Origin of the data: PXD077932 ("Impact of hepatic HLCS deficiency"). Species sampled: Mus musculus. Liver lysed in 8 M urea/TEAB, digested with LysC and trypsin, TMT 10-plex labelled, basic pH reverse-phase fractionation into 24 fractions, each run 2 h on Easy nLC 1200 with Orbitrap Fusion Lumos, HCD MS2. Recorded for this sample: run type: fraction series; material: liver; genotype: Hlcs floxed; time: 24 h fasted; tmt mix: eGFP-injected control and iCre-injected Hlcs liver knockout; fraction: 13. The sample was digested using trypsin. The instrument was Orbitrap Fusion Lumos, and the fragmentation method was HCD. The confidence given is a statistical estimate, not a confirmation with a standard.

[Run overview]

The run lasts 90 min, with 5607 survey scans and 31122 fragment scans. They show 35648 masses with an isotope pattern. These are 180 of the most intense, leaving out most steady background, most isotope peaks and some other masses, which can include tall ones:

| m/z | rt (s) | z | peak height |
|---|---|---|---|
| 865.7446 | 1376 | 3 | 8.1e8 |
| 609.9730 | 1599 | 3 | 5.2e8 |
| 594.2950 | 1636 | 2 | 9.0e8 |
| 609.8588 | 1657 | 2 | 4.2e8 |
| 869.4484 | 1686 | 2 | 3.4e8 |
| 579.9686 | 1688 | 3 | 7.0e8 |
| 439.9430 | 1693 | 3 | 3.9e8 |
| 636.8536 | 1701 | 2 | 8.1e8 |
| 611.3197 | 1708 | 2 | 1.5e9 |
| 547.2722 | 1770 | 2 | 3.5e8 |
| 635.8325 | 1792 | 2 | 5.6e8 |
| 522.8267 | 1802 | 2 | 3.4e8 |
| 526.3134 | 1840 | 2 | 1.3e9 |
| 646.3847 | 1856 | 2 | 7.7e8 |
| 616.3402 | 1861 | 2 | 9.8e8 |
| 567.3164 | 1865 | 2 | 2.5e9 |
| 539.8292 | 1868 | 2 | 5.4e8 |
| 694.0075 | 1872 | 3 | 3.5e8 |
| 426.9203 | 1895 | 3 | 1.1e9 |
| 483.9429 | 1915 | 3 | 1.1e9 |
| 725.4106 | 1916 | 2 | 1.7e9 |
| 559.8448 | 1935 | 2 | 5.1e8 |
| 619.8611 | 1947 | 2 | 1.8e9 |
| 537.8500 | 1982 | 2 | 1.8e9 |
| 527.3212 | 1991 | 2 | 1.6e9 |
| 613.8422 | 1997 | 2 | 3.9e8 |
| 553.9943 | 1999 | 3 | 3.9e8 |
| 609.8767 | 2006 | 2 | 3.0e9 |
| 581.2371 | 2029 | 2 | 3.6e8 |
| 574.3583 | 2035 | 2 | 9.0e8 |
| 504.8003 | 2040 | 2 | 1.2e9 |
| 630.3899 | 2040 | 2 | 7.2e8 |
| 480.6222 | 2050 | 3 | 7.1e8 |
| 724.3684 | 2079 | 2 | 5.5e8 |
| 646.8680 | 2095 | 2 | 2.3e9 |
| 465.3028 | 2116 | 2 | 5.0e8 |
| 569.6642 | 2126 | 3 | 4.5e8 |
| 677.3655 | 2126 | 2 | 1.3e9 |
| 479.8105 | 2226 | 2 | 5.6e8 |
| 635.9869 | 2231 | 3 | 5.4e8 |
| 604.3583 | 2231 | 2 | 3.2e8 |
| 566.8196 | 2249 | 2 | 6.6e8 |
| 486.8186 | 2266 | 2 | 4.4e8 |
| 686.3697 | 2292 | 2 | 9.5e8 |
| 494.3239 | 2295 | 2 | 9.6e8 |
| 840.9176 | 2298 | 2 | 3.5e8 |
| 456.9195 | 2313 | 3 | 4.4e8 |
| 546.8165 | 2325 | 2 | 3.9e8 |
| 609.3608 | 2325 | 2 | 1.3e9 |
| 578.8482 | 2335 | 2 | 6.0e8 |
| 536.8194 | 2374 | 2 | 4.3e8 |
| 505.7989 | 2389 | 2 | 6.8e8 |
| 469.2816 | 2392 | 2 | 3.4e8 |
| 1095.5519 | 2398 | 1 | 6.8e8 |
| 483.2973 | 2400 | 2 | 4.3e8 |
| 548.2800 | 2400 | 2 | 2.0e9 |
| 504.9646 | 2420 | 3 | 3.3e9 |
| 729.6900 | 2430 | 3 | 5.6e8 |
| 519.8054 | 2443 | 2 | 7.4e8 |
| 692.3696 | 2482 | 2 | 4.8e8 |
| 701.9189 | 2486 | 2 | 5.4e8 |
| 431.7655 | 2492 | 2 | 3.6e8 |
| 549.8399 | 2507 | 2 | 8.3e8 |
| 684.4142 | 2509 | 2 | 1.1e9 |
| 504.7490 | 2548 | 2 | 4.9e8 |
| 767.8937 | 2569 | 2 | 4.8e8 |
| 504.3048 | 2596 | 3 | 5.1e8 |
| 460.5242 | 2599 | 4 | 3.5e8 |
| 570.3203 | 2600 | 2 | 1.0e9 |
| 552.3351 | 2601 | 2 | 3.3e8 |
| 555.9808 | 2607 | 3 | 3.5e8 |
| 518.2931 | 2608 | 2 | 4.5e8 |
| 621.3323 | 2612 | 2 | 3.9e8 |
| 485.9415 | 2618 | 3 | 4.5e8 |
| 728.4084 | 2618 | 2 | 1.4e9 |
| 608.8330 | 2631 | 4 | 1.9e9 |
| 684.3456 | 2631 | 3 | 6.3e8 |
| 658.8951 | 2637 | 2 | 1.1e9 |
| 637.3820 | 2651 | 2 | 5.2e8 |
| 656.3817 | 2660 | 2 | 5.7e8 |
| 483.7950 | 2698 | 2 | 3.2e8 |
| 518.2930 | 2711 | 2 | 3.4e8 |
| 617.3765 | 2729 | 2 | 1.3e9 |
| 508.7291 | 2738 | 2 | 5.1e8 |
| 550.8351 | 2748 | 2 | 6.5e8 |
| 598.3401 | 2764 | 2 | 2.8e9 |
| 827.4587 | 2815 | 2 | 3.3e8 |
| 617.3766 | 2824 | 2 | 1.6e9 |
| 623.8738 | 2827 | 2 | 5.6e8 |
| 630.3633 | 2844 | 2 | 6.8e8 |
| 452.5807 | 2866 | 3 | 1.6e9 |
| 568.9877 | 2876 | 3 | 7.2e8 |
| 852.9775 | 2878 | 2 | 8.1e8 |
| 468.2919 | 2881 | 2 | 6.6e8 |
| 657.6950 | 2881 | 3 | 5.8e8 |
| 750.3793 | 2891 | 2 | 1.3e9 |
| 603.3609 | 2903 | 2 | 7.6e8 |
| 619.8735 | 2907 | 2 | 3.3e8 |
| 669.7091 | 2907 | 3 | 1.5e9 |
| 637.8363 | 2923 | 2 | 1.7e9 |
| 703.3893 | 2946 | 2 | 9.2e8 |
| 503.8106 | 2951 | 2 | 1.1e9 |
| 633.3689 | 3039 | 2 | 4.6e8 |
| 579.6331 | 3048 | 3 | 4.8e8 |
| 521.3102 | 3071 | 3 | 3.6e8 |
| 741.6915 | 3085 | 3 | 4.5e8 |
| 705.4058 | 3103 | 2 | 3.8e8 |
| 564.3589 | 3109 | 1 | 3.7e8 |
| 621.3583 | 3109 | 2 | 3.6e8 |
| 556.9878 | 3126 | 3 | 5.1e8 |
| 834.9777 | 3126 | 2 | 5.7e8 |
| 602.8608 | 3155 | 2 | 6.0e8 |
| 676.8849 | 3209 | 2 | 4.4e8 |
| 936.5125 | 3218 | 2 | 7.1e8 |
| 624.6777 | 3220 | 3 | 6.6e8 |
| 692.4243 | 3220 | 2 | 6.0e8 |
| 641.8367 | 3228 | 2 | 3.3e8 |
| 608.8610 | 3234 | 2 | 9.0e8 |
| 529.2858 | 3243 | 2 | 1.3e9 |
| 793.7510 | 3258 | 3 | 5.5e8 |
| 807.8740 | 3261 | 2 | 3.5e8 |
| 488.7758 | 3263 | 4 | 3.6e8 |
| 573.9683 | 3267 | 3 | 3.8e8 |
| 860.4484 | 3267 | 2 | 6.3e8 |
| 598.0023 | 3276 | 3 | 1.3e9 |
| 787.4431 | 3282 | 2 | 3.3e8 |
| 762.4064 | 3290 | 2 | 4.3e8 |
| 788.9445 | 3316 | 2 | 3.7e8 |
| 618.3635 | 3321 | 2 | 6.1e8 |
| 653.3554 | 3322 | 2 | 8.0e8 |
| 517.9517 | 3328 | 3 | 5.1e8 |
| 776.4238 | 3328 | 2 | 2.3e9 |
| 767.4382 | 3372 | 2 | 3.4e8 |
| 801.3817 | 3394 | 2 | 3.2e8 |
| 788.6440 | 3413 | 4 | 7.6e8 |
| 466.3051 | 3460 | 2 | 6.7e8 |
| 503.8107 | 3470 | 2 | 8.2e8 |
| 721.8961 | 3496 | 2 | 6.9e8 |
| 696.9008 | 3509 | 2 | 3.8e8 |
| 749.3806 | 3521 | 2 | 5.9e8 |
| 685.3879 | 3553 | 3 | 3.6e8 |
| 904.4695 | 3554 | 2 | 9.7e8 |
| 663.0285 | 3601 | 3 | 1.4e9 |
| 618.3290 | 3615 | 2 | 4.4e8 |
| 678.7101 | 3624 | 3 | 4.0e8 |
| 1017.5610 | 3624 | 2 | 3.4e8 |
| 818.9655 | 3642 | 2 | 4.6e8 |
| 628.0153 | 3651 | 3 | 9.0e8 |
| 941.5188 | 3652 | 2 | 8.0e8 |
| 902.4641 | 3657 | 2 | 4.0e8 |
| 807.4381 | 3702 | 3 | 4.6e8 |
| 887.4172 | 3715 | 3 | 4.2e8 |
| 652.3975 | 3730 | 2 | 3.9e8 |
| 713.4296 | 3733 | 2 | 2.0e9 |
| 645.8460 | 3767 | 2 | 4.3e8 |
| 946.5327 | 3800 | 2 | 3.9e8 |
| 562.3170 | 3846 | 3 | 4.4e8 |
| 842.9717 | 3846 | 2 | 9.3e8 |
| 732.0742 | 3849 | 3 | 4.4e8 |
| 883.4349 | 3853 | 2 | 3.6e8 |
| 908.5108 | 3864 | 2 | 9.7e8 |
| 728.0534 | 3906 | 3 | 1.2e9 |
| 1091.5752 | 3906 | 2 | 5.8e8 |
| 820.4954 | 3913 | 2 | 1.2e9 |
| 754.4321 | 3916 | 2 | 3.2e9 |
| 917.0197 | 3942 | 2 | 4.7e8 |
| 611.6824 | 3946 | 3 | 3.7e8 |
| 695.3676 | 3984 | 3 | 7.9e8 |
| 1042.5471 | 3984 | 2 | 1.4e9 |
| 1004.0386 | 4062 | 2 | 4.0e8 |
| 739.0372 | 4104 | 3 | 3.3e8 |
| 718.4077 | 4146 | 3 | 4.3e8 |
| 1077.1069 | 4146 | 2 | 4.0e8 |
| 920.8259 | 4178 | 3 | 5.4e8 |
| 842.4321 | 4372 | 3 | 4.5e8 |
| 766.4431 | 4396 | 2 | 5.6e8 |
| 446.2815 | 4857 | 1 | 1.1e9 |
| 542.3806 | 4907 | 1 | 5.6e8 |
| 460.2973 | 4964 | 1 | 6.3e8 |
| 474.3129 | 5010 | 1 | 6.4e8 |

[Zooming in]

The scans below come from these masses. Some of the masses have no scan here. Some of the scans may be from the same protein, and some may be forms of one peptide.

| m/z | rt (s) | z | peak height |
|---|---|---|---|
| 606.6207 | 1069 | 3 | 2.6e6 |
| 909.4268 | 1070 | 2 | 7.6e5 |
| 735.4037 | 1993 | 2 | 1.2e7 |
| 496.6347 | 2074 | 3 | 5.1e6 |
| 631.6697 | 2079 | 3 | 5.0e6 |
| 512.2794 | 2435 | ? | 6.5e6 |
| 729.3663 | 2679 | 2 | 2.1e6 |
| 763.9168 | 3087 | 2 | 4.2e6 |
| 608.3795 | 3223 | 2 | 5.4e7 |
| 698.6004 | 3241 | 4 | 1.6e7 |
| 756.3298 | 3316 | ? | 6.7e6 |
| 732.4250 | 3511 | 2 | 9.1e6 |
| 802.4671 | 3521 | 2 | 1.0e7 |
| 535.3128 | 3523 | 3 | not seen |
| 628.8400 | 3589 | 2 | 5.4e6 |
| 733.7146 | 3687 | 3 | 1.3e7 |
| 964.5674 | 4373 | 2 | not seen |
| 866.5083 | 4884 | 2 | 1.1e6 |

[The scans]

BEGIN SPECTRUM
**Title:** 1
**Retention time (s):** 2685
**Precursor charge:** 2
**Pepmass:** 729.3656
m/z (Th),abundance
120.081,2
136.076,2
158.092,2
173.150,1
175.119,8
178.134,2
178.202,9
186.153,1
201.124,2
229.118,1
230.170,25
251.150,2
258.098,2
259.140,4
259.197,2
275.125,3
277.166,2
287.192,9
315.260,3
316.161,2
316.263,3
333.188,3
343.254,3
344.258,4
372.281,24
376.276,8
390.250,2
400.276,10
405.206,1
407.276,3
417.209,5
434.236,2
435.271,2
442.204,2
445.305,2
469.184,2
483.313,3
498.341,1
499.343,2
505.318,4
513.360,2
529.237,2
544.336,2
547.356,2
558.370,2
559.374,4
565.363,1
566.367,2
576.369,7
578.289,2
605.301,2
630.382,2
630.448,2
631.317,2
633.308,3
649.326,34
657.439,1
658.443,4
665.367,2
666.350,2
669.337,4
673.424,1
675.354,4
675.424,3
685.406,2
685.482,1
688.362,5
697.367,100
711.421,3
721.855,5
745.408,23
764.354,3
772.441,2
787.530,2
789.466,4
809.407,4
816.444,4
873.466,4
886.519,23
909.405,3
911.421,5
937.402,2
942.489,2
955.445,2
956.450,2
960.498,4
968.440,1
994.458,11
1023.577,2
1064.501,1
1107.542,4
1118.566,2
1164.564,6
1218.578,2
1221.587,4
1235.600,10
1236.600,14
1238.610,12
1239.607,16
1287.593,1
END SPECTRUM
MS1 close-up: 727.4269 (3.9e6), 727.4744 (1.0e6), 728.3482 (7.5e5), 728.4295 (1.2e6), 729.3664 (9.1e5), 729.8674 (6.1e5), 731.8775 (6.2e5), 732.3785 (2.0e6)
Suggested sequence: (tmt)-GIM(ox)FDAGSTGTR
Conf.: 99%
Peak labels: 697.367 -> parent-CH4SO^2, 649.326 -> y7, 230.170 -> whole tag, 372.281 -> a2, 745.408 -> b5-CH4SO, 994.458 -> y10-CH4SO, 400.276 -> b2, 287.192 -> b1, 175.119 -> y1, 1164.564 -> b10-H2O, 417.209 -> y4-NH3, 911.421 -> y9, 873.466 -> b7-CH4SO, 1107.542 -> b9-H2O, 259.140 -> y2-NH3, 816.444 -> b6-CH4SO, 960.498 -> b8-CH4SO, 809.407 -> b5, 483.313 -> b3-CH4SO, 764.354 -> y8, 333.188 -> y3, 316.161 -> y3-NH3, 158.092 -> y1-NH3, 578.289 -> y6, 630.382 -> b4-CH4SO, 434.236 -> y4, 631.317 -> y7-H2O, 259.197 -> a1, 1118.566 -> b10-CH4SO, 120.081 -> imm. F

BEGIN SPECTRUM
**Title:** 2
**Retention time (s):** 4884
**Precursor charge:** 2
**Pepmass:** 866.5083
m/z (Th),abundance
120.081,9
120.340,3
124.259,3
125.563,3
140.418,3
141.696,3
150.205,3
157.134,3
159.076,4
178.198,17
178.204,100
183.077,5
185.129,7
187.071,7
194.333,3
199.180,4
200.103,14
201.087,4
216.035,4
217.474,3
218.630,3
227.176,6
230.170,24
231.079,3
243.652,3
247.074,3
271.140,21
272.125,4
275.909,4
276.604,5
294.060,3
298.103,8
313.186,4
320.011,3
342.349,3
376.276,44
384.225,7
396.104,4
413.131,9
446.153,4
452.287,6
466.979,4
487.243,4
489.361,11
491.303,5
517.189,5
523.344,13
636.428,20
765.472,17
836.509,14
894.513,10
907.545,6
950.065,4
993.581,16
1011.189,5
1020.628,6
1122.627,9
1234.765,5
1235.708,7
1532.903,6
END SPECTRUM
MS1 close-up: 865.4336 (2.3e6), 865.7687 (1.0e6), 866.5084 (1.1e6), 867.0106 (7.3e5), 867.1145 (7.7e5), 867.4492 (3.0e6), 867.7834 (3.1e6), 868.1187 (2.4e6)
Suggested sequence: AQALLLEVEEIFK(tmt)
Conf.: 99%
Peak labels: 376.276 -> y1, 230.170 -> whole tag, 271.140 -> b3, 636.428 -> y3, 765.472 -> y4, 993.581 -> y6, 200.103 -> b2, 523.344 -> y2, 894.513 -> y5, 1122.627 -> y7, 120.081 -> imm. F, 1235.708 -> y8, 384.225 -> b4, 1532.903 -> y11, 183.077 -> b2-NH3, 313.186 -> int(QAL)

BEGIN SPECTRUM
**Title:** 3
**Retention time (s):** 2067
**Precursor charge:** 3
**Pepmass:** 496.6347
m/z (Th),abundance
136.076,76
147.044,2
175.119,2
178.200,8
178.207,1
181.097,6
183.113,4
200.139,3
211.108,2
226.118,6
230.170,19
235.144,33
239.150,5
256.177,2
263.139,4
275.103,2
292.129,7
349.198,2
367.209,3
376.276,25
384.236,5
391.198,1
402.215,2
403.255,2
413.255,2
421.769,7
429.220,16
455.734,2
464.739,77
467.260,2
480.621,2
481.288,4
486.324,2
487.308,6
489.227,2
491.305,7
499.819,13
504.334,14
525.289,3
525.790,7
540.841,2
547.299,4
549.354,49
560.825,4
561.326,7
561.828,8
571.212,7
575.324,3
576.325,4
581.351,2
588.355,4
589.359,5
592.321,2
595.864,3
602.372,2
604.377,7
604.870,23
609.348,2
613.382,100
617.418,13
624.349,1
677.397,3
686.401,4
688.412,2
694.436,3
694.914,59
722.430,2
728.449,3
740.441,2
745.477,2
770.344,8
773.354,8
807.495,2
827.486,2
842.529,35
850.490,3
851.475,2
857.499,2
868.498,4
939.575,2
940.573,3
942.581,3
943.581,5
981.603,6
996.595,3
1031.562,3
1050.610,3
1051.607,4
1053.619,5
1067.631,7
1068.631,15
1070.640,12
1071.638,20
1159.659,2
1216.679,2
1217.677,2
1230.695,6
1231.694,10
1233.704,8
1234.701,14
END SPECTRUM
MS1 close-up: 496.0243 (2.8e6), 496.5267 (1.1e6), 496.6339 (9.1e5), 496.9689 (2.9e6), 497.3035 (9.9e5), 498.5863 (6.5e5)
Suggested sequence: VYQVRPQLQK(tmt)
Conf.: 99%
Peak labels: 613.382 -> y8^2, 136.076 -> imm. Y, 694.914 -> y9^2, 549.354 -> y7^2, 842.529 -> y5, 235.144 -> a2, 376.276 -> y1, 604.870 -> y8-NH3^2, 230.170 -> whole tag, 504.334 -> y2, 499.819 -> y6^2, 617.418 -> y3, 292.129 -> int(YQ), 491.305 -> y6-NH3^2, 421.769 -> y5^2, 226.118 -> int(PQ), 981.603 -> y6-NH3, 487.308 -> y2-NH3, 384.236 -> int(QVR), 547.299 -> int(YQVR), 686.401 -> y9-NH3^2, 263.139 -> b2, 481.288 -> int(QVRP), 728.449 -> y4-NH3, 745.477 -> y4, 413.255 -> y5-NH3^2, 256.177 -> int(VR), 540.841 -> y7-NH3^2, 467.260 -> int(PQLQ), 486.324 -> y2-H2O, 391.198 -> b3

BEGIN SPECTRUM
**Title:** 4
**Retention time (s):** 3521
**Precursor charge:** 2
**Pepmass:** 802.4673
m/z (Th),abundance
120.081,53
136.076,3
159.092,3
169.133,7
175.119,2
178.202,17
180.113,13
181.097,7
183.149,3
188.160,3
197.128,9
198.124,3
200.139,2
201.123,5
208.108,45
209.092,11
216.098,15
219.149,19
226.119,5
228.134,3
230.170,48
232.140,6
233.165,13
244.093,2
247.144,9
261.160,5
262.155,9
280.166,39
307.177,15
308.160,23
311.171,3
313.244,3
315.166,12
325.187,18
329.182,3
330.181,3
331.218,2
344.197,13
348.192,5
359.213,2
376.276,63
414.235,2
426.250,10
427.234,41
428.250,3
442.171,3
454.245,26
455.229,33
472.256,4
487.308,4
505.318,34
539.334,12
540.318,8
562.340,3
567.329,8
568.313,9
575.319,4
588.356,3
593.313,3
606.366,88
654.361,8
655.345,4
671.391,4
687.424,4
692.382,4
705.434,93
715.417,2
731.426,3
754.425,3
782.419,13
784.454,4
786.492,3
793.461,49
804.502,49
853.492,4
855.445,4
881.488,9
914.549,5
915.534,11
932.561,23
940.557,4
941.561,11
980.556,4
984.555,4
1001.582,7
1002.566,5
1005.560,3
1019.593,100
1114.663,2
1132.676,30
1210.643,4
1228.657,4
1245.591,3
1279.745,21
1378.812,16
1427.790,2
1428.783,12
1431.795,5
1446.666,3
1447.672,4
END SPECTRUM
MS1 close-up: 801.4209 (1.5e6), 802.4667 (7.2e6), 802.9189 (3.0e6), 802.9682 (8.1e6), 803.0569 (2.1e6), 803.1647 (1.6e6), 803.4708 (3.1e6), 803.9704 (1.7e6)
Suggested sequence: QPVFISQVVTEK(tmt)
Conf.: 99%
Peak labels: 1019.593 -> y7, 705.434 -> y4, 606.366 -> y3, 376.276 -> y1, 120.081 -> imm. F, 793.461 -> parent-H2O^2, 804.502 -> y5, 230.170 -> whole tag, 208.108 -> b2-H2O, 505.318 -> y2, 455.229 -> b4-NH3, 1132.676 -> y8, 454.245 -> b4-H2O, 932.561 -> y6, 308.160 -> b3-NH3, 1279.745 -> y9, 219.149 -> int(VF-CO), 325.187 -> b3, 1378.812 -> y10, 216.098 -> int(SQ), 307.177 -> b3-H2O, 233.165 -> int(FI-CO), 782.419 -> b7-H2O, 344.197 -> int(PVF), 315.166 -> int(SQV), 915.534 -> y6-NH3, 209.092 -> b2-NH3, 568.313 -> b5-NH3, 247.144 -> int(VF), 197.128 -> int(PV), 881.488 -> b8-H2O, 654.361 -> b6-H2O, 567.329 -> b5-H2O, 1001.582 -> y7-H2O, 169.133 -> int(PV-CO), 201.123 -> int(IS), 1002.566 -> y7-NH3, 914.549 -> y6-H2O, 348.192 -> int(FIS), 226.119 -> b2, 261.160 -> int(FI), 980.556 -> b9-H2O, 1228.657 -> b11, 655.345 -> b6-NH3, 687.424 -> y4-H2O, 472.256 -> b4, 1210.643 -> b11-H2O, 487.308 -> y2-H2O, 588.356 -> y3-H2O, 311.171 -> int(ISQ-H2O), 228.134 -> int(QV), 329.182 -> int(ISQ), 428.250 -> int(ISQV), 198.124 -> a2, 786.492 -> y5-H2O, 330.181 -> int(FIS-H2O), 1114.663 -> y8-H2O, 200.139 -> int(QV-CO), 414.235 -> int(SQVV)

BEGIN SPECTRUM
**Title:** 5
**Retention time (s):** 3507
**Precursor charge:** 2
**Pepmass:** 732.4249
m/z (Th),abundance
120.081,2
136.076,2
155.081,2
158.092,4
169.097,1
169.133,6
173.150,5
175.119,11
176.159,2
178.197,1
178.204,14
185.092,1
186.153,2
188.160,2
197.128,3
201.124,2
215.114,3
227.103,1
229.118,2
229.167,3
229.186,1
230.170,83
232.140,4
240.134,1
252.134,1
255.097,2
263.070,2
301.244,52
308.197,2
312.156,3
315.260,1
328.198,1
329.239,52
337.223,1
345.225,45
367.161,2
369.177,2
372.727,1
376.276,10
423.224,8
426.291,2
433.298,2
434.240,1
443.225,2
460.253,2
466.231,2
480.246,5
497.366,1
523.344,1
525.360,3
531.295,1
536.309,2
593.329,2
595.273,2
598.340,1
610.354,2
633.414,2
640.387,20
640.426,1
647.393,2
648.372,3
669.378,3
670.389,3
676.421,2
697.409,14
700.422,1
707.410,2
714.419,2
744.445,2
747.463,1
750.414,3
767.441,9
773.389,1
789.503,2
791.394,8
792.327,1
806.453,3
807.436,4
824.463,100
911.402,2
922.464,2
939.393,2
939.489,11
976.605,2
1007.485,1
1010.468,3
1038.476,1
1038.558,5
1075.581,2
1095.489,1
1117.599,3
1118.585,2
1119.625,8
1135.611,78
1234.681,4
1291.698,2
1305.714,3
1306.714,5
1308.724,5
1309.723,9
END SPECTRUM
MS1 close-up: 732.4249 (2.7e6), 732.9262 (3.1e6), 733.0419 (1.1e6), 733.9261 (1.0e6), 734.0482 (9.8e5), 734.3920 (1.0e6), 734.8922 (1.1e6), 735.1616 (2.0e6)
Suggested sequence: (tmt)-VPVDGPPIDIGR
Conf.: 99%
Peak labels: 824.463 -> y8, 230.170 -> whole tag, 1135.611 -> y11, 301.244 -> a1, 329.239 -> b1, 345.225 -> y3, 640.387 -> b4, 697.409 -> b5, 939.489 -> y9, 175.119 -> y1, 767.441 -> y7, 1119.625 -> b9, 423.224 -> int(PPID), 169.133 -> int(PV-CO), 1038.558 -> y10, 158.092 -> y1-NH3, 807.436 -> y8-NH3, 232.140 -> y2, 670.389 -> y6, 215.114 -> y2-NH3, 312.156 -> int(PVD), 197.128 -> int(PV), 750.414 -> y7-NH3, 525.360 -> b3, 806.453 -> y8-H2O, 1117.599 -> y11-H2O, 1118.585 -> y11-NH3, 201.124 -> int(ID-CO), 460.253 -> y4, 443.225 -> y4-NH3, 308.197 -> int(PPI), 369.177 -> int(PVDG), 466.231 -> int(PVDGP), 593.329 -> int(PPIDIG), 155.081 -> int(GP), 229.118 -> int(ID), 426.291 -> b2, 367.161 -> int(DGPP), 922.464 -> y9-NH3, 536.309 -> int(PPIDI), 497.366 -> a3, 328.198 -> y3-NH3, 252.134 -> int(GPP)

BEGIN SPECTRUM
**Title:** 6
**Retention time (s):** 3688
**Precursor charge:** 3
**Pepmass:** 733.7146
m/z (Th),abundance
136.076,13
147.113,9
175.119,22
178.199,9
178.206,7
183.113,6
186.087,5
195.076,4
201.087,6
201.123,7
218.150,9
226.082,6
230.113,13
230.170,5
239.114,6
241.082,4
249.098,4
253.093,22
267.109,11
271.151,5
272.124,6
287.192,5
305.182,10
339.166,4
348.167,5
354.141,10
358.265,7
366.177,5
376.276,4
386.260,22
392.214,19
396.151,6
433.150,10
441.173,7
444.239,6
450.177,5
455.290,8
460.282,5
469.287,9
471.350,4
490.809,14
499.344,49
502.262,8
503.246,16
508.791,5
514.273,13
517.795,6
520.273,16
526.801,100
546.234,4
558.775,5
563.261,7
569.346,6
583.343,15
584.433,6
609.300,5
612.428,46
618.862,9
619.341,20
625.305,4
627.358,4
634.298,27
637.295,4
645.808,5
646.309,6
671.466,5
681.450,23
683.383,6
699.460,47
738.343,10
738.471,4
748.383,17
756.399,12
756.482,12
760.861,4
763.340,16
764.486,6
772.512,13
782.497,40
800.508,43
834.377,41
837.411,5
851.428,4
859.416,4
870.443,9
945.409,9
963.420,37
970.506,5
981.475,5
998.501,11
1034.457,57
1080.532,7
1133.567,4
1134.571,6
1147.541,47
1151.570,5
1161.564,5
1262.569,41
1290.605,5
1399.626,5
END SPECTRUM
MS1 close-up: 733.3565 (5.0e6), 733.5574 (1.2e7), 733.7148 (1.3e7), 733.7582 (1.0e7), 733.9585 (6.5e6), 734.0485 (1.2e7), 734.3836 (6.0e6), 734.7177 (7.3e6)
Suggested sequence: (tmt)-GVLLSTHDLAEAEALC(cam)DR
Conf.: 99%
Peak labels: 526.801 -> b8^2, 1034.457 -> y9, 499.344 -> b3, 1147.541 -> y10, 699.460 -> b5, 612.428 -> b4, 800.508 -> b6, 834.377 -> y7, 1262.569 -> y11, 782.497 -> b6-H2O, 963.420 -> y8, 634.298 -> y5, 681.450 -> b5-H2O, 386.260 -> b2, 175.119 -> y1, 253.093 -> int(HD), 763.340 -> y6, 583.343 -> b9^2, 772.512 -> a6, 433.150 -> y3-NH3, 354.141 -> int(THD), 469.287 -> b7^2, 945.409 -> y8-H2O, 618.862 -> b10^2, 563.261 -> y4, 358.265 -> a2, 441.173 -> int(STHD), 201.123 -> int(LS), 584.433 -> a4, 683.383 -> b11^2, 517.795 -> b8-H2O^2, 272.124 -> int(AEA), 239.114 -> int(TH), 201.087 -> int(AE), 183.113 -> int(LS-H2O), 230.170 -> whole tag, 366.177 -> int(HDL), 1399.626 -> y12, 671.466 -> a5, 460.282 -> b7-H2O^2, 450.177 -> y3, 287.192 -> b1, 471.350 -> a3, 546.234 -> y4-NH3

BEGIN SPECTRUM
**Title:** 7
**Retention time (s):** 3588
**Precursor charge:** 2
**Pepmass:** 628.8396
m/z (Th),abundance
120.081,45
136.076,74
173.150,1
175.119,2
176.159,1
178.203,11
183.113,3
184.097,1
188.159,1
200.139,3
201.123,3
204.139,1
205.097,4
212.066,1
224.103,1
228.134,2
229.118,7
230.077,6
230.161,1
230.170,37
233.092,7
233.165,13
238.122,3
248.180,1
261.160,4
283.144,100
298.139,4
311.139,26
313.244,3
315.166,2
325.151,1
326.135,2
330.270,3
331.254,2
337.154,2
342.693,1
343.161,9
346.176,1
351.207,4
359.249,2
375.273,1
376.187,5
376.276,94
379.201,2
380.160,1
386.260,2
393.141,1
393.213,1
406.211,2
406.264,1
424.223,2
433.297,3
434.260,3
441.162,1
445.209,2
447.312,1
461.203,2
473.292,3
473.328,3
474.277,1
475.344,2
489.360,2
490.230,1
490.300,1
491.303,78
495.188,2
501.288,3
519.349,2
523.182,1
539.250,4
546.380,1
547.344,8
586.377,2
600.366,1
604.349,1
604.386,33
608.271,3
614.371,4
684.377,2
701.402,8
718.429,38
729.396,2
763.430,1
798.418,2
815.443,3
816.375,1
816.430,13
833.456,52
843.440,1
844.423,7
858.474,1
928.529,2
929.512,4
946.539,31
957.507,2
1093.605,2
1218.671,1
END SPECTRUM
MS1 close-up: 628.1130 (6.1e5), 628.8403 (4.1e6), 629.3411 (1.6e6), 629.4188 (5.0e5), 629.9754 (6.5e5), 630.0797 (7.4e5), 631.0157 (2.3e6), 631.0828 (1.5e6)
Suggested sequence: YFLDNLDK(tmt)
Conf.: 99%
Peak labels: 283.144 -> a2, 376.276 -> y1, 491.303 -> y2, 136.076 -> imm. Y, 833.456 -> y5, 120.081 -> imm. F, 718.429 -> y4, 230.170 -> whole tag, 604.386 -> y3, 946.539 -> y6, 311.139 -> b2, 816.430 -> y5-NH3, 233.165 -> int(FL-CO), 343.161 -> int(LDN), 701.402 -> y4-NH3, 229.118 -> int(LD), 230.077 -> int(DN), 376.187 -> int(FLD), 539.250 -> b4, 261.160 -> int(FL), 351.207 -> y4-NH3^2, 929.512 -> y6-NH3, 201.123 -> int(LD-CO), 200.139 -> int(NL-CO), 815.443 -> y5-H2O, 473.292 -> y2-H2O, 928.529 -> y6-H2O, 424.223 -> b3, 228.134 -> int(NL), 1093.605 -> y7, 359.249 -> y1-NH3, 586.377 -> y3-H2O, 406.211 -> b3-H2O, 490.230 -> int(FLDN), 474.277 -> y2-NH3

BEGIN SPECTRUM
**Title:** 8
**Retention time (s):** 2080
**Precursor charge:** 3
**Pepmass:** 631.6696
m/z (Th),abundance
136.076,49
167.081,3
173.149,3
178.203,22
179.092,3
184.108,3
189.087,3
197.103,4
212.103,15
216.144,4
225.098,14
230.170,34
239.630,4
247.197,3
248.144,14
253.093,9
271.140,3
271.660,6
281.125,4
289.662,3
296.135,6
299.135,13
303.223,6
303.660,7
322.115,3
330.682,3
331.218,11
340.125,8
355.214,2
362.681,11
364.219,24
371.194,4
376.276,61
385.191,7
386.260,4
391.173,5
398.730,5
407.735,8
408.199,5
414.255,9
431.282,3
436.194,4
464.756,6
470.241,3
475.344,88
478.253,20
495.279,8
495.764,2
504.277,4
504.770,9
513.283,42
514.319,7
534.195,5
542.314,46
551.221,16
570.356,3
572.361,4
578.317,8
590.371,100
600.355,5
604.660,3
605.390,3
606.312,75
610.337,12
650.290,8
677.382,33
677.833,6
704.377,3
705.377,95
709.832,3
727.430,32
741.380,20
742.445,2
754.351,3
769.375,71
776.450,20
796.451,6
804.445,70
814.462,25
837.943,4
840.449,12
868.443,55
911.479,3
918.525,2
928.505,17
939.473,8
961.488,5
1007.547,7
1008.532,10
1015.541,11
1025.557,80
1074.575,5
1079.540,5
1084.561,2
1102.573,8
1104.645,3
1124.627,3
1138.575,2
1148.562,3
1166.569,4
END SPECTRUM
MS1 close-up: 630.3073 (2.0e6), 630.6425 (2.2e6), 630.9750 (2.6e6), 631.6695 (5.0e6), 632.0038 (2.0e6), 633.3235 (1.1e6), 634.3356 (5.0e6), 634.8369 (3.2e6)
Suggested sequence: (tmt)-TM(ox)QYVPNSHDVK(tmt)
Conf.: 99%
Peak labels: 590.371 -> y3, 705.377 -> b4-CH4SO, 475.344 -> y2, 1025.557 -> y7, 606.312 -> b3, 769.375 -> b4, 804.445 -> b5-CH4SO, 376.276 -> y1, 868.443 -> b5, 136.076 -> imm. Y, 542.314 -> b3-CH4SO, 513.283 -> y7^2, 230.170 -> whole tag, 727.430 -> y4, 814.462 -> y5, 364.219 -> y4^2, 741.380 -> a4, 478.253 -> b2, 928.505 -> y6, 551.221 -> int(PNSHD), 212.103 -> int(PN), 225.098 -> int(SH), 299.135 -> int(PNS), 840.449 -> a5, 610.337 -> parent-CH4SO^3, 1015.541 -> b7-CH4SO, 331.218 -> b1, 1008.532 -> y7-NH3, 414.255 -> b2-CH4SO, 504.770 -> y7-NH3^2, 253.093 -> int(HD), 578.317 -> a3, 407.735 -> y5^2, 650.290 -> int(PNSHDV), 340.125 -> int(SHD), 1102.573 -> b8-CH4SO, 1007.547 -> y7-H2O, 303.223 -> a1, 464.756 -> y6^2, 796.451 -> y5-H2O, 398.730 -> y5-H2O^2, 1079.540 -> b7, 197.103 -> int(SH-CO), 436.194 -> int(PNSH), 572.361 -> y3-H2O, 1166.569 -> b8, 504.277 -> y7-H2O^2, 281.125 -> int(PNS-H2O), 1124.627 -> y8, 184.108 -> int(PN-CO), 911.479 -> y6-NH3, 322.115 -> int(SHD-H2O), 709.832 -> b10^2, 1148.562 -> b8-H2O, 1138.575 -> a8, 355.214 -> y4-H2O^2

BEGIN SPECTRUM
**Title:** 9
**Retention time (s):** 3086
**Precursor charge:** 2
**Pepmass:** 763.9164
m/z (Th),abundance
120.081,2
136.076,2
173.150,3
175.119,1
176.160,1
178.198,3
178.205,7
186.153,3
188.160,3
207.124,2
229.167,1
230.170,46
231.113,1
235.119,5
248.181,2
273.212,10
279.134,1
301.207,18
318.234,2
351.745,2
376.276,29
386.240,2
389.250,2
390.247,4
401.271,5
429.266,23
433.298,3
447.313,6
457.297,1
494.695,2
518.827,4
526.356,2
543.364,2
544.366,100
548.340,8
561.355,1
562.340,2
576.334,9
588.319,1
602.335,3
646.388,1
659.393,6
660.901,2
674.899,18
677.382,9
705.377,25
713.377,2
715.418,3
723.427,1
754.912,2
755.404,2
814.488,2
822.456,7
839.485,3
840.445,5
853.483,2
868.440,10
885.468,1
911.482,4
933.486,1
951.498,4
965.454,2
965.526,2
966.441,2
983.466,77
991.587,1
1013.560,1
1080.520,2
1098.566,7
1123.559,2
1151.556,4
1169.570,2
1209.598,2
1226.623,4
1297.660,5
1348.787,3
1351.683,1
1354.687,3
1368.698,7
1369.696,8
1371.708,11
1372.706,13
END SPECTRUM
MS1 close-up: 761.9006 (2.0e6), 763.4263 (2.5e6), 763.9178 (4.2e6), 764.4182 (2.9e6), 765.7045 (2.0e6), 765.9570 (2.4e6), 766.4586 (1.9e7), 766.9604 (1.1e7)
Suggested sequence: (tmt)-AQFEYDPAK(tmt)
Conf.: 99%
Peak labels: 544.366 -> y3, 983.466 -> b6, 230.170 -> whole tag, 376.276 -> y1, 705.377 -> b4, 429.266 -> b2, 301.207 -> b1, 273.212 -> a1, 868.440 -> b5, 576.334 -> b3, 677.382 -> a4, 548.340 -> a3, 822.456 -> y5, 1098.566 -> y7, 447.313 -> y2, 659.393 -> y4, 840.445 -> a5, 401.271 -> a2, 1226.623 -> y8, 951.498 -> y6, 1151.556 -> b8, 966.441 -> b6-NH3, 136.076 -> imm. Y, 526.356 -> y3-H2O, 1123.559 -> a8, 1209.598 -> y8-NH3, 754.912 -> parent-H2O^2, 965.454 -> b6-H2O, 1080.520 -> b7, 755.404 -> parent-NH3^2, 120.081 -> imm. F, 933.486 -> y6-H2O

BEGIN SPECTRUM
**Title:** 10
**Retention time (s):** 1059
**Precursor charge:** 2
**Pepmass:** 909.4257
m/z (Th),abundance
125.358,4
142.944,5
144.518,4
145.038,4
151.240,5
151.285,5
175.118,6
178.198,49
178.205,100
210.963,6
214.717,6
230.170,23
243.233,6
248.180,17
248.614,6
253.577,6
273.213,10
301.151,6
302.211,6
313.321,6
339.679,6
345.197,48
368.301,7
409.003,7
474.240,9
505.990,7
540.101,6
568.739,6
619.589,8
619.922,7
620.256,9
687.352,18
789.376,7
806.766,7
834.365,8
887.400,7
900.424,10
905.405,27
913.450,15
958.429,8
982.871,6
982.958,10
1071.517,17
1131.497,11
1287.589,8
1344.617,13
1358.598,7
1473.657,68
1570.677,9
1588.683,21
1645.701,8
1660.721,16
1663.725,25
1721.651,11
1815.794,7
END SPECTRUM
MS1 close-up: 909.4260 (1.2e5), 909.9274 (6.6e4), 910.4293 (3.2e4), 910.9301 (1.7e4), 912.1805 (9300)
Suggested sequence: (tmt)-N(deam)EGSESAPEGQAQQR
Conf.: 99%
Peak labels: 1473.657 -> y14, 345.197 -> b1, 905.405 -> b7, 230.170 -> whole tag, 687.352 -> y6, 1071.517 -> y10, 913.450 -> y8, 1344.617 -> y13, 1131.497 -> b9, 900.424 -> parent-H2O^2, 474.240 -> b2, 834.365 -> b6, 1287.589 -> y12, 887.400 -> b7-H2O, 175.118 -> y1

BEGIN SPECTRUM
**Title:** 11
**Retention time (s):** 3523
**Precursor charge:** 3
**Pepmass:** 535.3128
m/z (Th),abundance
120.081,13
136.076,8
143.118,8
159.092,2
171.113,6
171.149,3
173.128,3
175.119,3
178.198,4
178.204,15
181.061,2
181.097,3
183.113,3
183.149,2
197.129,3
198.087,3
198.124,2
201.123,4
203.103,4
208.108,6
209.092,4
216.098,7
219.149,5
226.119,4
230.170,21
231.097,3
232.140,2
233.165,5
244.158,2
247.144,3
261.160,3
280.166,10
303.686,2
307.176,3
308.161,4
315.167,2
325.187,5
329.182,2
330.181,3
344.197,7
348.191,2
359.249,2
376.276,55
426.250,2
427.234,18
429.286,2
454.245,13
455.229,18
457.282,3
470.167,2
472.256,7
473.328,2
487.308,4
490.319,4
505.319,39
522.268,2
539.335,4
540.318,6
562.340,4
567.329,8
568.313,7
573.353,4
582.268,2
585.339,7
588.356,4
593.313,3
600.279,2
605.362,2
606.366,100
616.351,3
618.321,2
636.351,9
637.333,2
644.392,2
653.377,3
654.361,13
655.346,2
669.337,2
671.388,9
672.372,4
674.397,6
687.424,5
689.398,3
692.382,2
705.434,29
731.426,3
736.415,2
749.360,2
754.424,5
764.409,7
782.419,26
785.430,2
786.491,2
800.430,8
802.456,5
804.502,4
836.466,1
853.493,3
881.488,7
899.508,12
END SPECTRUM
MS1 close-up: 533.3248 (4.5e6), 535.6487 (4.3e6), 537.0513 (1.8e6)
Same neutral mass as scan 4, at another charge and at about the same time. Shared peaks include that scan's b2, b3, b4, y1, y2, y3, y4 and y5.
Suggested sequence: QPVFISQVVTEK(tmt)
Conf.: 99%
Peak labels: 606.366 -> y3, 376.276 -> y1, 505.319 -> y2, 705.434 -> y4, 782.419 -> b7-H2O, 230.170 -> whole tag, 455.229 -> b4-NH3, 454.245 -> b4-H2O, 654.361 -> b6-H2O, 120.081 -> imm. F, 567.329 -> b5-H2O, 800.430 -> b7, 568.313 -> b5-NH3, 585.339 -> b5, 881.488 -> b8-H2O, 472.256 -> b4, 216.098 -> int(SQ), 344.197 -> int(PVF), 208.108 -> b2-H2O, 325.187 -> b3, 687.424 -> y4-H2O, 219.149 -> int(VF-CO), 233.165 -> int(FI-CO), 487.308 -> y2-H2O, 201.123 -> int(IS), 308.161 -> b3-NH3, 588.356 -> y3-H2O, 203.103 -> int(TE-CO), 226.119 -> b2, 804.502 -> y5, 672.372 -> b6, 209.092 -> b2-NH3, 247.144 -> int(VF), 197.129 -> int(PV), 307.176 -> b3-H2O, 183.113 -> int(IS-H2O), 261.160 -> int(FI), 198.087 -> int(SQ-H2O), 231.097 -> int(TE), 330.181 -> int(FIS-H2O), 457.282 -> int(PVFI), 173.128 -> int(IS-CO), 315.167 -> int(SQV), 655.346 -> b6-NH3, 786.491 -> y5-H2O, 244.158 -> y2-H2O^2, 348.191 -> int(FIS), 359.249 -> y1-NH3, 329.182 -> int(ISQ), 303.686 -> y3^2, 198.124 -> a2

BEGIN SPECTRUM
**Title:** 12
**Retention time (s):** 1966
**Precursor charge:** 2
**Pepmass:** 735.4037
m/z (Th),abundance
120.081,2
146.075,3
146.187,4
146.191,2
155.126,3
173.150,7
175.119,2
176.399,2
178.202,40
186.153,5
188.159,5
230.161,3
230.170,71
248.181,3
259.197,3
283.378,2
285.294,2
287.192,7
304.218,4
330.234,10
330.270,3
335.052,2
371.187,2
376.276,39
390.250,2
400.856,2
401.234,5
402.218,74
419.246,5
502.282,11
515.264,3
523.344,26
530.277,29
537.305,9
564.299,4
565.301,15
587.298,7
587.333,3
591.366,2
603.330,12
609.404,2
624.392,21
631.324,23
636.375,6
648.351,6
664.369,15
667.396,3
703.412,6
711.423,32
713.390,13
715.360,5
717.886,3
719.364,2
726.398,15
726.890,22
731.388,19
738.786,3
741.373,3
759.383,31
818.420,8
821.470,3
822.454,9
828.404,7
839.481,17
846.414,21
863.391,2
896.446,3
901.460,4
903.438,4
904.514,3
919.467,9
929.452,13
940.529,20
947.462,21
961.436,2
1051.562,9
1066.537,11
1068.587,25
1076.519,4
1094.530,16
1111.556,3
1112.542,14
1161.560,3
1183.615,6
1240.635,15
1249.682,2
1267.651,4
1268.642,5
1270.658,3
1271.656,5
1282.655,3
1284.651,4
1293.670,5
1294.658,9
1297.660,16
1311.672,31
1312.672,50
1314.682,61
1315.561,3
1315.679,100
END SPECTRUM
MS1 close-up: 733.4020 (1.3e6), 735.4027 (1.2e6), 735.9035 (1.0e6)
Suggested sequence: (tmt)-GDQTQSTFK(tmt)
Conf.: 99%
Peak labels: 402.218 -> b2, 230.170 -> whole tag, 376.276 -> y1, 711.423 -> y4, 759.383 -> b5, 530.277 -> b3, 523.344 -> y2, 1068.587 -> y7, 631.324 -> b4, 726.890 -> parent-NH3^2, 947.462 -> b7, 846.414 -> b6, 624.392 -> y3, 940.529 -> y6, 731.388 -> a5, 839.481 -> y5, 1094.530 -> b8, 726.398 -> parent-H2O^2, 929.452 -> b7-H2O, 603.330 -> a4, 1066.537 -> a8, 502.282 -> a3, 822.454 -> y5-NH3, 1051.562 -> y7-NH3, 919.467 -> a7, 818.420 -> a6, 828.404 -> b6-H2O, 287.192 -> b1, 1183.615 -> y8, 1076.519 -> b8-H2O, 821.470 -> y5-H2O, 259.197 -> a1, 741.373 -> b5-H2O, 120.081 -> imm. F

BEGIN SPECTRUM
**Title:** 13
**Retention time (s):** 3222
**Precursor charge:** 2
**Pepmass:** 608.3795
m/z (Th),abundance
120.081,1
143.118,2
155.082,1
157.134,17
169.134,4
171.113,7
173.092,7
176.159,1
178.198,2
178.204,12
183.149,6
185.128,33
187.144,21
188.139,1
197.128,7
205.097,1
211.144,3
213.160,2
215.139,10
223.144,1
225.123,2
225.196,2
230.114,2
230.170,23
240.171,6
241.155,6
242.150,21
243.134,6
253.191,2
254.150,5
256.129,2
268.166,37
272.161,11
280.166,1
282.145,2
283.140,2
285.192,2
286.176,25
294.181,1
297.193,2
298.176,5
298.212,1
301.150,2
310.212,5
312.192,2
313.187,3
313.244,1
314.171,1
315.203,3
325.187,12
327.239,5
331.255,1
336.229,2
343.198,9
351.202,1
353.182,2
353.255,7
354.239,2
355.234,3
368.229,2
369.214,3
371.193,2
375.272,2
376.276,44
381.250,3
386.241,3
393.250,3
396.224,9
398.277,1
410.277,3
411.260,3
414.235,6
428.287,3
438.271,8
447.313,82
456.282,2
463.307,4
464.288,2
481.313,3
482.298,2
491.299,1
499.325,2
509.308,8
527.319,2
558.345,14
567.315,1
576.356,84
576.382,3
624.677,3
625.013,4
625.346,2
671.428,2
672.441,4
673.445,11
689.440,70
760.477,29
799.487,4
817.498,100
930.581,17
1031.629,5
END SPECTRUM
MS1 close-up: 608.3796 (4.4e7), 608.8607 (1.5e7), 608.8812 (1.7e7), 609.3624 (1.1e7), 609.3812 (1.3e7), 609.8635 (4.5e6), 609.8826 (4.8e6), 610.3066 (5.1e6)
Suggested sequence: LATLGALEAK(tmt)
Conf.: 99%
Peak labels: 817.498 -> y6, 576.356 -> y3, 447.313 -> y2, 689.440 -> y4, 376.276 -> y1, 268.166 -> b3-H2O, 185.128 -> b2, 760.477 -> y5, 286.176 -> b3, 230.170 -> whole tag, 187.144 -> int(TL-CO), 242.150 -> int(LGA), 157.134 -> a2, 930.581 -> y7, 558.345 -> y3-H2O, 272.161 -> int(TLG), 215.139 -> int(TL), 343.198 -> int(ATLG), 438.271 -> b5-H2O, 509.308 -> b6-H2O, 197.128 -> int(TL-H2O), 171.113 -> int(LG), 173.092 -> int(AT), 243.134 -> int(LE), 1031.629 -> y8, 254.150 -> int(TLG-H2O), 799.487 -> y6-H2O, 381.250 -> b4-H2O, 355.234 -> int(LGAL), 428.287 -> a5, 456.282 -> b5, 225.123 -> int(LE-H2O), 371.193 -> int(GALE), 143.118 -> int(LG-CO), 527.319 -> b6, 499.325 -> a6, 671.428 -> y4-H2O, 155.082 -> int(AT-H2O), 314.171 -> int(ALE)

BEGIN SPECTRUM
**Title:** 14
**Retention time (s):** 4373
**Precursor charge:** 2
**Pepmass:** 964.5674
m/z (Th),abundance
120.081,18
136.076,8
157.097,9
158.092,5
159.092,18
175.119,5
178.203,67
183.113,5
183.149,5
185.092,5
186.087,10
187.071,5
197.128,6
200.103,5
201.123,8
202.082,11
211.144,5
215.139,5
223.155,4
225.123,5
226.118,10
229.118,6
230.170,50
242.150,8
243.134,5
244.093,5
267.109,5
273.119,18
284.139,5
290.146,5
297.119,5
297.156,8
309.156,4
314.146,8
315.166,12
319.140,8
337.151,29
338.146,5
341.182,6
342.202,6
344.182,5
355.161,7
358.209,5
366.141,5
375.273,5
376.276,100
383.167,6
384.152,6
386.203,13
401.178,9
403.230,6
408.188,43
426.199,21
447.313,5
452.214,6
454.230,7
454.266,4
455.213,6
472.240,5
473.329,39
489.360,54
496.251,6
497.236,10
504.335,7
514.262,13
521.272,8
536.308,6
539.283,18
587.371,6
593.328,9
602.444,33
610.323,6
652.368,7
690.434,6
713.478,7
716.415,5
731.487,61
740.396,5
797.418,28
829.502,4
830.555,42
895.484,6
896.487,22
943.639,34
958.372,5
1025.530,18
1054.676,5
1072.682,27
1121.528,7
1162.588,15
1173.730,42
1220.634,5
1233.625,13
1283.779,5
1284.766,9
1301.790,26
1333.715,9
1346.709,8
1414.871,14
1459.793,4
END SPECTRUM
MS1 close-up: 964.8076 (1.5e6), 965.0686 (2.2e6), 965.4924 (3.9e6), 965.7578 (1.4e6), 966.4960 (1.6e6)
Suggested sequence: ISNAQLQTELVEILK(tmt)
Conf.: 99%
Peak labels: 376.276 -> y1, 731.487 -> y4, 489.360 -> y2, 230.170 -> whole tag, 1173.730 -> y8, 830.555 -> y5, 943.639 -> y6, 602.444 -> y3, 1072.682 -> y7, 1301.790 -> y9, 273.119 -> int(SNA), 1414.871 -> y10, 514.262 -> b5, 386.203 -> b4, 315.166 -> b3, 202.082 -> int(SN), 186.087 -> int(NA), 497.236 -> b5-NH3, 1284.766 -> y9-NH3, 401.178 -> int(SNAQ), 242.150 -> int(QL), 201.123 -> b2, 297.156 -> b3-H2O, 314.146 -> int(NAQ), 713.478 -> y4-H2O, 229.118 -> int(VE), 587.371 -> y8^2, 610.323 -> b6-NH3, 342.202 -> int(ELV), 496.251 -> b5-H2O, 344.182 -> int(TEL), 200.103 -> int(AQ), 358.209 -> a4, 472.240 -> int(LQTE), 1283.779 -> y9-H2O, 183.113 -> b2-H2O, 158.092 -> int(NA-CO), 243.134 -> int(EL), 215.139 -> int(EL-CO), 225.123 -> int(EL-H2O), 1054.676 -> y7-H2O

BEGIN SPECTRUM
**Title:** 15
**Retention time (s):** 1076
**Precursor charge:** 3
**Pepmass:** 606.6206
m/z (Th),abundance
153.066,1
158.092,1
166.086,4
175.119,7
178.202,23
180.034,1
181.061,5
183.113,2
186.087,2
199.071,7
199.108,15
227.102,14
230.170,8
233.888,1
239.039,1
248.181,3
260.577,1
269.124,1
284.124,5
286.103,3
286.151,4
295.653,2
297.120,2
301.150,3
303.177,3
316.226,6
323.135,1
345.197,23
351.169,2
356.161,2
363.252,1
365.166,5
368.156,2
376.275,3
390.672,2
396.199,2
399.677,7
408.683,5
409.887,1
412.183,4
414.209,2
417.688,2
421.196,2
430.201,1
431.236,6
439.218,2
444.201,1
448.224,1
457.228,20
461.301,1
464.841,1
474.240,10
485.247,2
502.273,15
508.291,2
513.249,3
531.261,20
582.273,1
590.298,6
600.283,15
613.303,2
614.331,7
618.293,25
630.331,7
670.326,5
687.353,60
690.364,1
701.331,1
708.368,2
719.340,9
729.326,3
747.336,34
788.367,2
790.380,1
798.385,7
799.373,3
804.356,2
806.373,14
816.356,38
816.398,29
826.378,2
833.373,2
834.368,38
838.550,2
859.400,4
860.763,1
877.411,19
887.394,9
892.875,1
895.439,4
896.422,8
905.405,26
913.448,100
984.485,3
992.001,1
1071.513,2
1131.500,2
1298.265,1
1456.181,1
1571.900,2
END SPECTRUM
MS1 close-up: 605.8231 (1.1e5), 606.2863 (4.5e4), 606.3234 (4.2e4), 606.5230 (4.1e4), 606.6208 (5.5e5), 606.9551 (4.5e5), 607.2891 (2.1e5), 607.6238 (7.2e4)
The same neutral mass as scan 10, at another charge and at about the same time. The peaks in common include that scan's b2, b6, b7, b9, y1, y6, y8 and y10.
Suggested sequence: (tmt)-N(deam)EGSESAPEGQAQQR
Conf.: 99%
Peak labels: 913.448 -> y8, 687.353 -> y6, 834.368 -> b6, 816.356 -> b6-H2O, 747.336 -> b5, 816.398 -> y7, 905.405 -> b7, 618.293 -> b4, 345.197 -> b1, 457.228 -> y8^2, 531.261 -> b3, 877.411 -> a7, 199.108 -> int(PE-CO), 502.273 -> y4, 600.283 -> b4-H2O, 227.102 -> int(PE), 806.373 -> a6, 474.240 -> b2, 719.340 -> a5, 887.394 -> b7-H2O, 896.422 -> y8-NH3, 230.170 -> whole tag, 630.331 -> y5, 175.119 -> y1, 798.385 -> y7-H2O, 431.236 -> y3, 590.298 -> a4, 670.326 -> y6-NH3, 284.124 -> int(PEG), 895.439 -> y8-H2O, 286.151 -> y2-NH3, 412.183 -> int(PEGQ), 729.326 -> b5-H2O, 799.373 -> y7-NH3, 303.177 -> y2, 984.485 -> y9, 513.249 -> b3-H2O, 414.209 -> y3-NH3, 186.087 -> int(GQ), 1071.513 -> y10, 485.247 -> y4-NH3, 613.303 -> y5-NH3, 1131.500 -> b9, 448.224 -> y8-H2O^2, 158.092 -> y1-NH3

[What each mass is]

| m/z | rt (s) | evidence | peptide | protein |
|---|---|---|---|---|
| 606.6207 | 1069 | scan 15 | (tmt)-N(deam)EGSESAPEGQAQQR | Ybx1 |
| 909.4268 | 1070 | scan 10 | (tmt)-N(deam)EGSESAPEGQAQQR | Ybx1 |
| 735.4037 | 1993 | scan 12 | (tmt)-GDQTQSTFK(tmt) | Trim25 |
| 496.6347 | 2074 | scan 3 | VYQVRPQLQK(tmt) | Trim25 |
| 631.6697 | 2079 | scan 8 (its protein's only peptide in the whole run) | (tmt)-TM(ox)QYVPNSHDVK(tmt) | C4bpa (rests on one peptide) |
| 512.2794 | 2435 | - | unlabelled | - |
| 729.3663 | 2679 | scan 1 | (tmt)-GIM(ox)FDAGSTGTR | Entpd5 (or a close relative) |
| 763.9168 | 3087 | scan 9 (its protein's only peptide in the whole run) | (tmt)-AQFEYDPAK(tmt) | Cask (rests on one peptide) |
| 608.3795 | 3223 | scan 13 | LATLGALEAK(tmt) | Entpd5 |
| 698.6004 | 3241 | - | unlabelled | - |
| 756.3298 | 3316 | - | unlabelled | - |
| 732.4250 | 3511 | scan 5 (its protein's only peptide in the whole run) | (tmt)-VPVDGPPIDIGR | Igf2r (rests on one peptide) |
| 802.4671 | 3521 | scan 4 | QPVFISQVVTEK(tmt) | Sec31a |
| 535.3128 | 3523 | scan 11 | QPVFISQVVTEK(tmt) | Sec31a |
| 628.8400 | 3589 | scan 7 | YFLDNLDK(tmt) | Gna13 |
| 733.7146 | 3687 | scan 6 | (tmt)-GVLLSTHDLAEAEALC(cam)DR | Abca6 |
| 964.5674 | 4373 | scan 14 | ISNAQLQTELVEILK(tmt) | Cul5 |
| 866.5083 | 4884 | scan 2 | AQALLLEVEEIFK(tmt) | Entpd5 |

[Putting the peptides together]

- Scans 1, 2 and 13: 3 peptides of Ectonucleoside triphosphate diphosphohydrolase 5 (Entpd5, Q9WUZ9). These scans cover residues 49-60, 140-152 and 251-260 of its 427 residues. 1 of the peptides could also come from a close relative.
- Scans 3 and 12: 2 peptides of E3 ubiquitin/ISG15 ligase TRIM25 (Trim25, Q61510). These scans cover residues 56-65 and 368-376 of its 634 residues.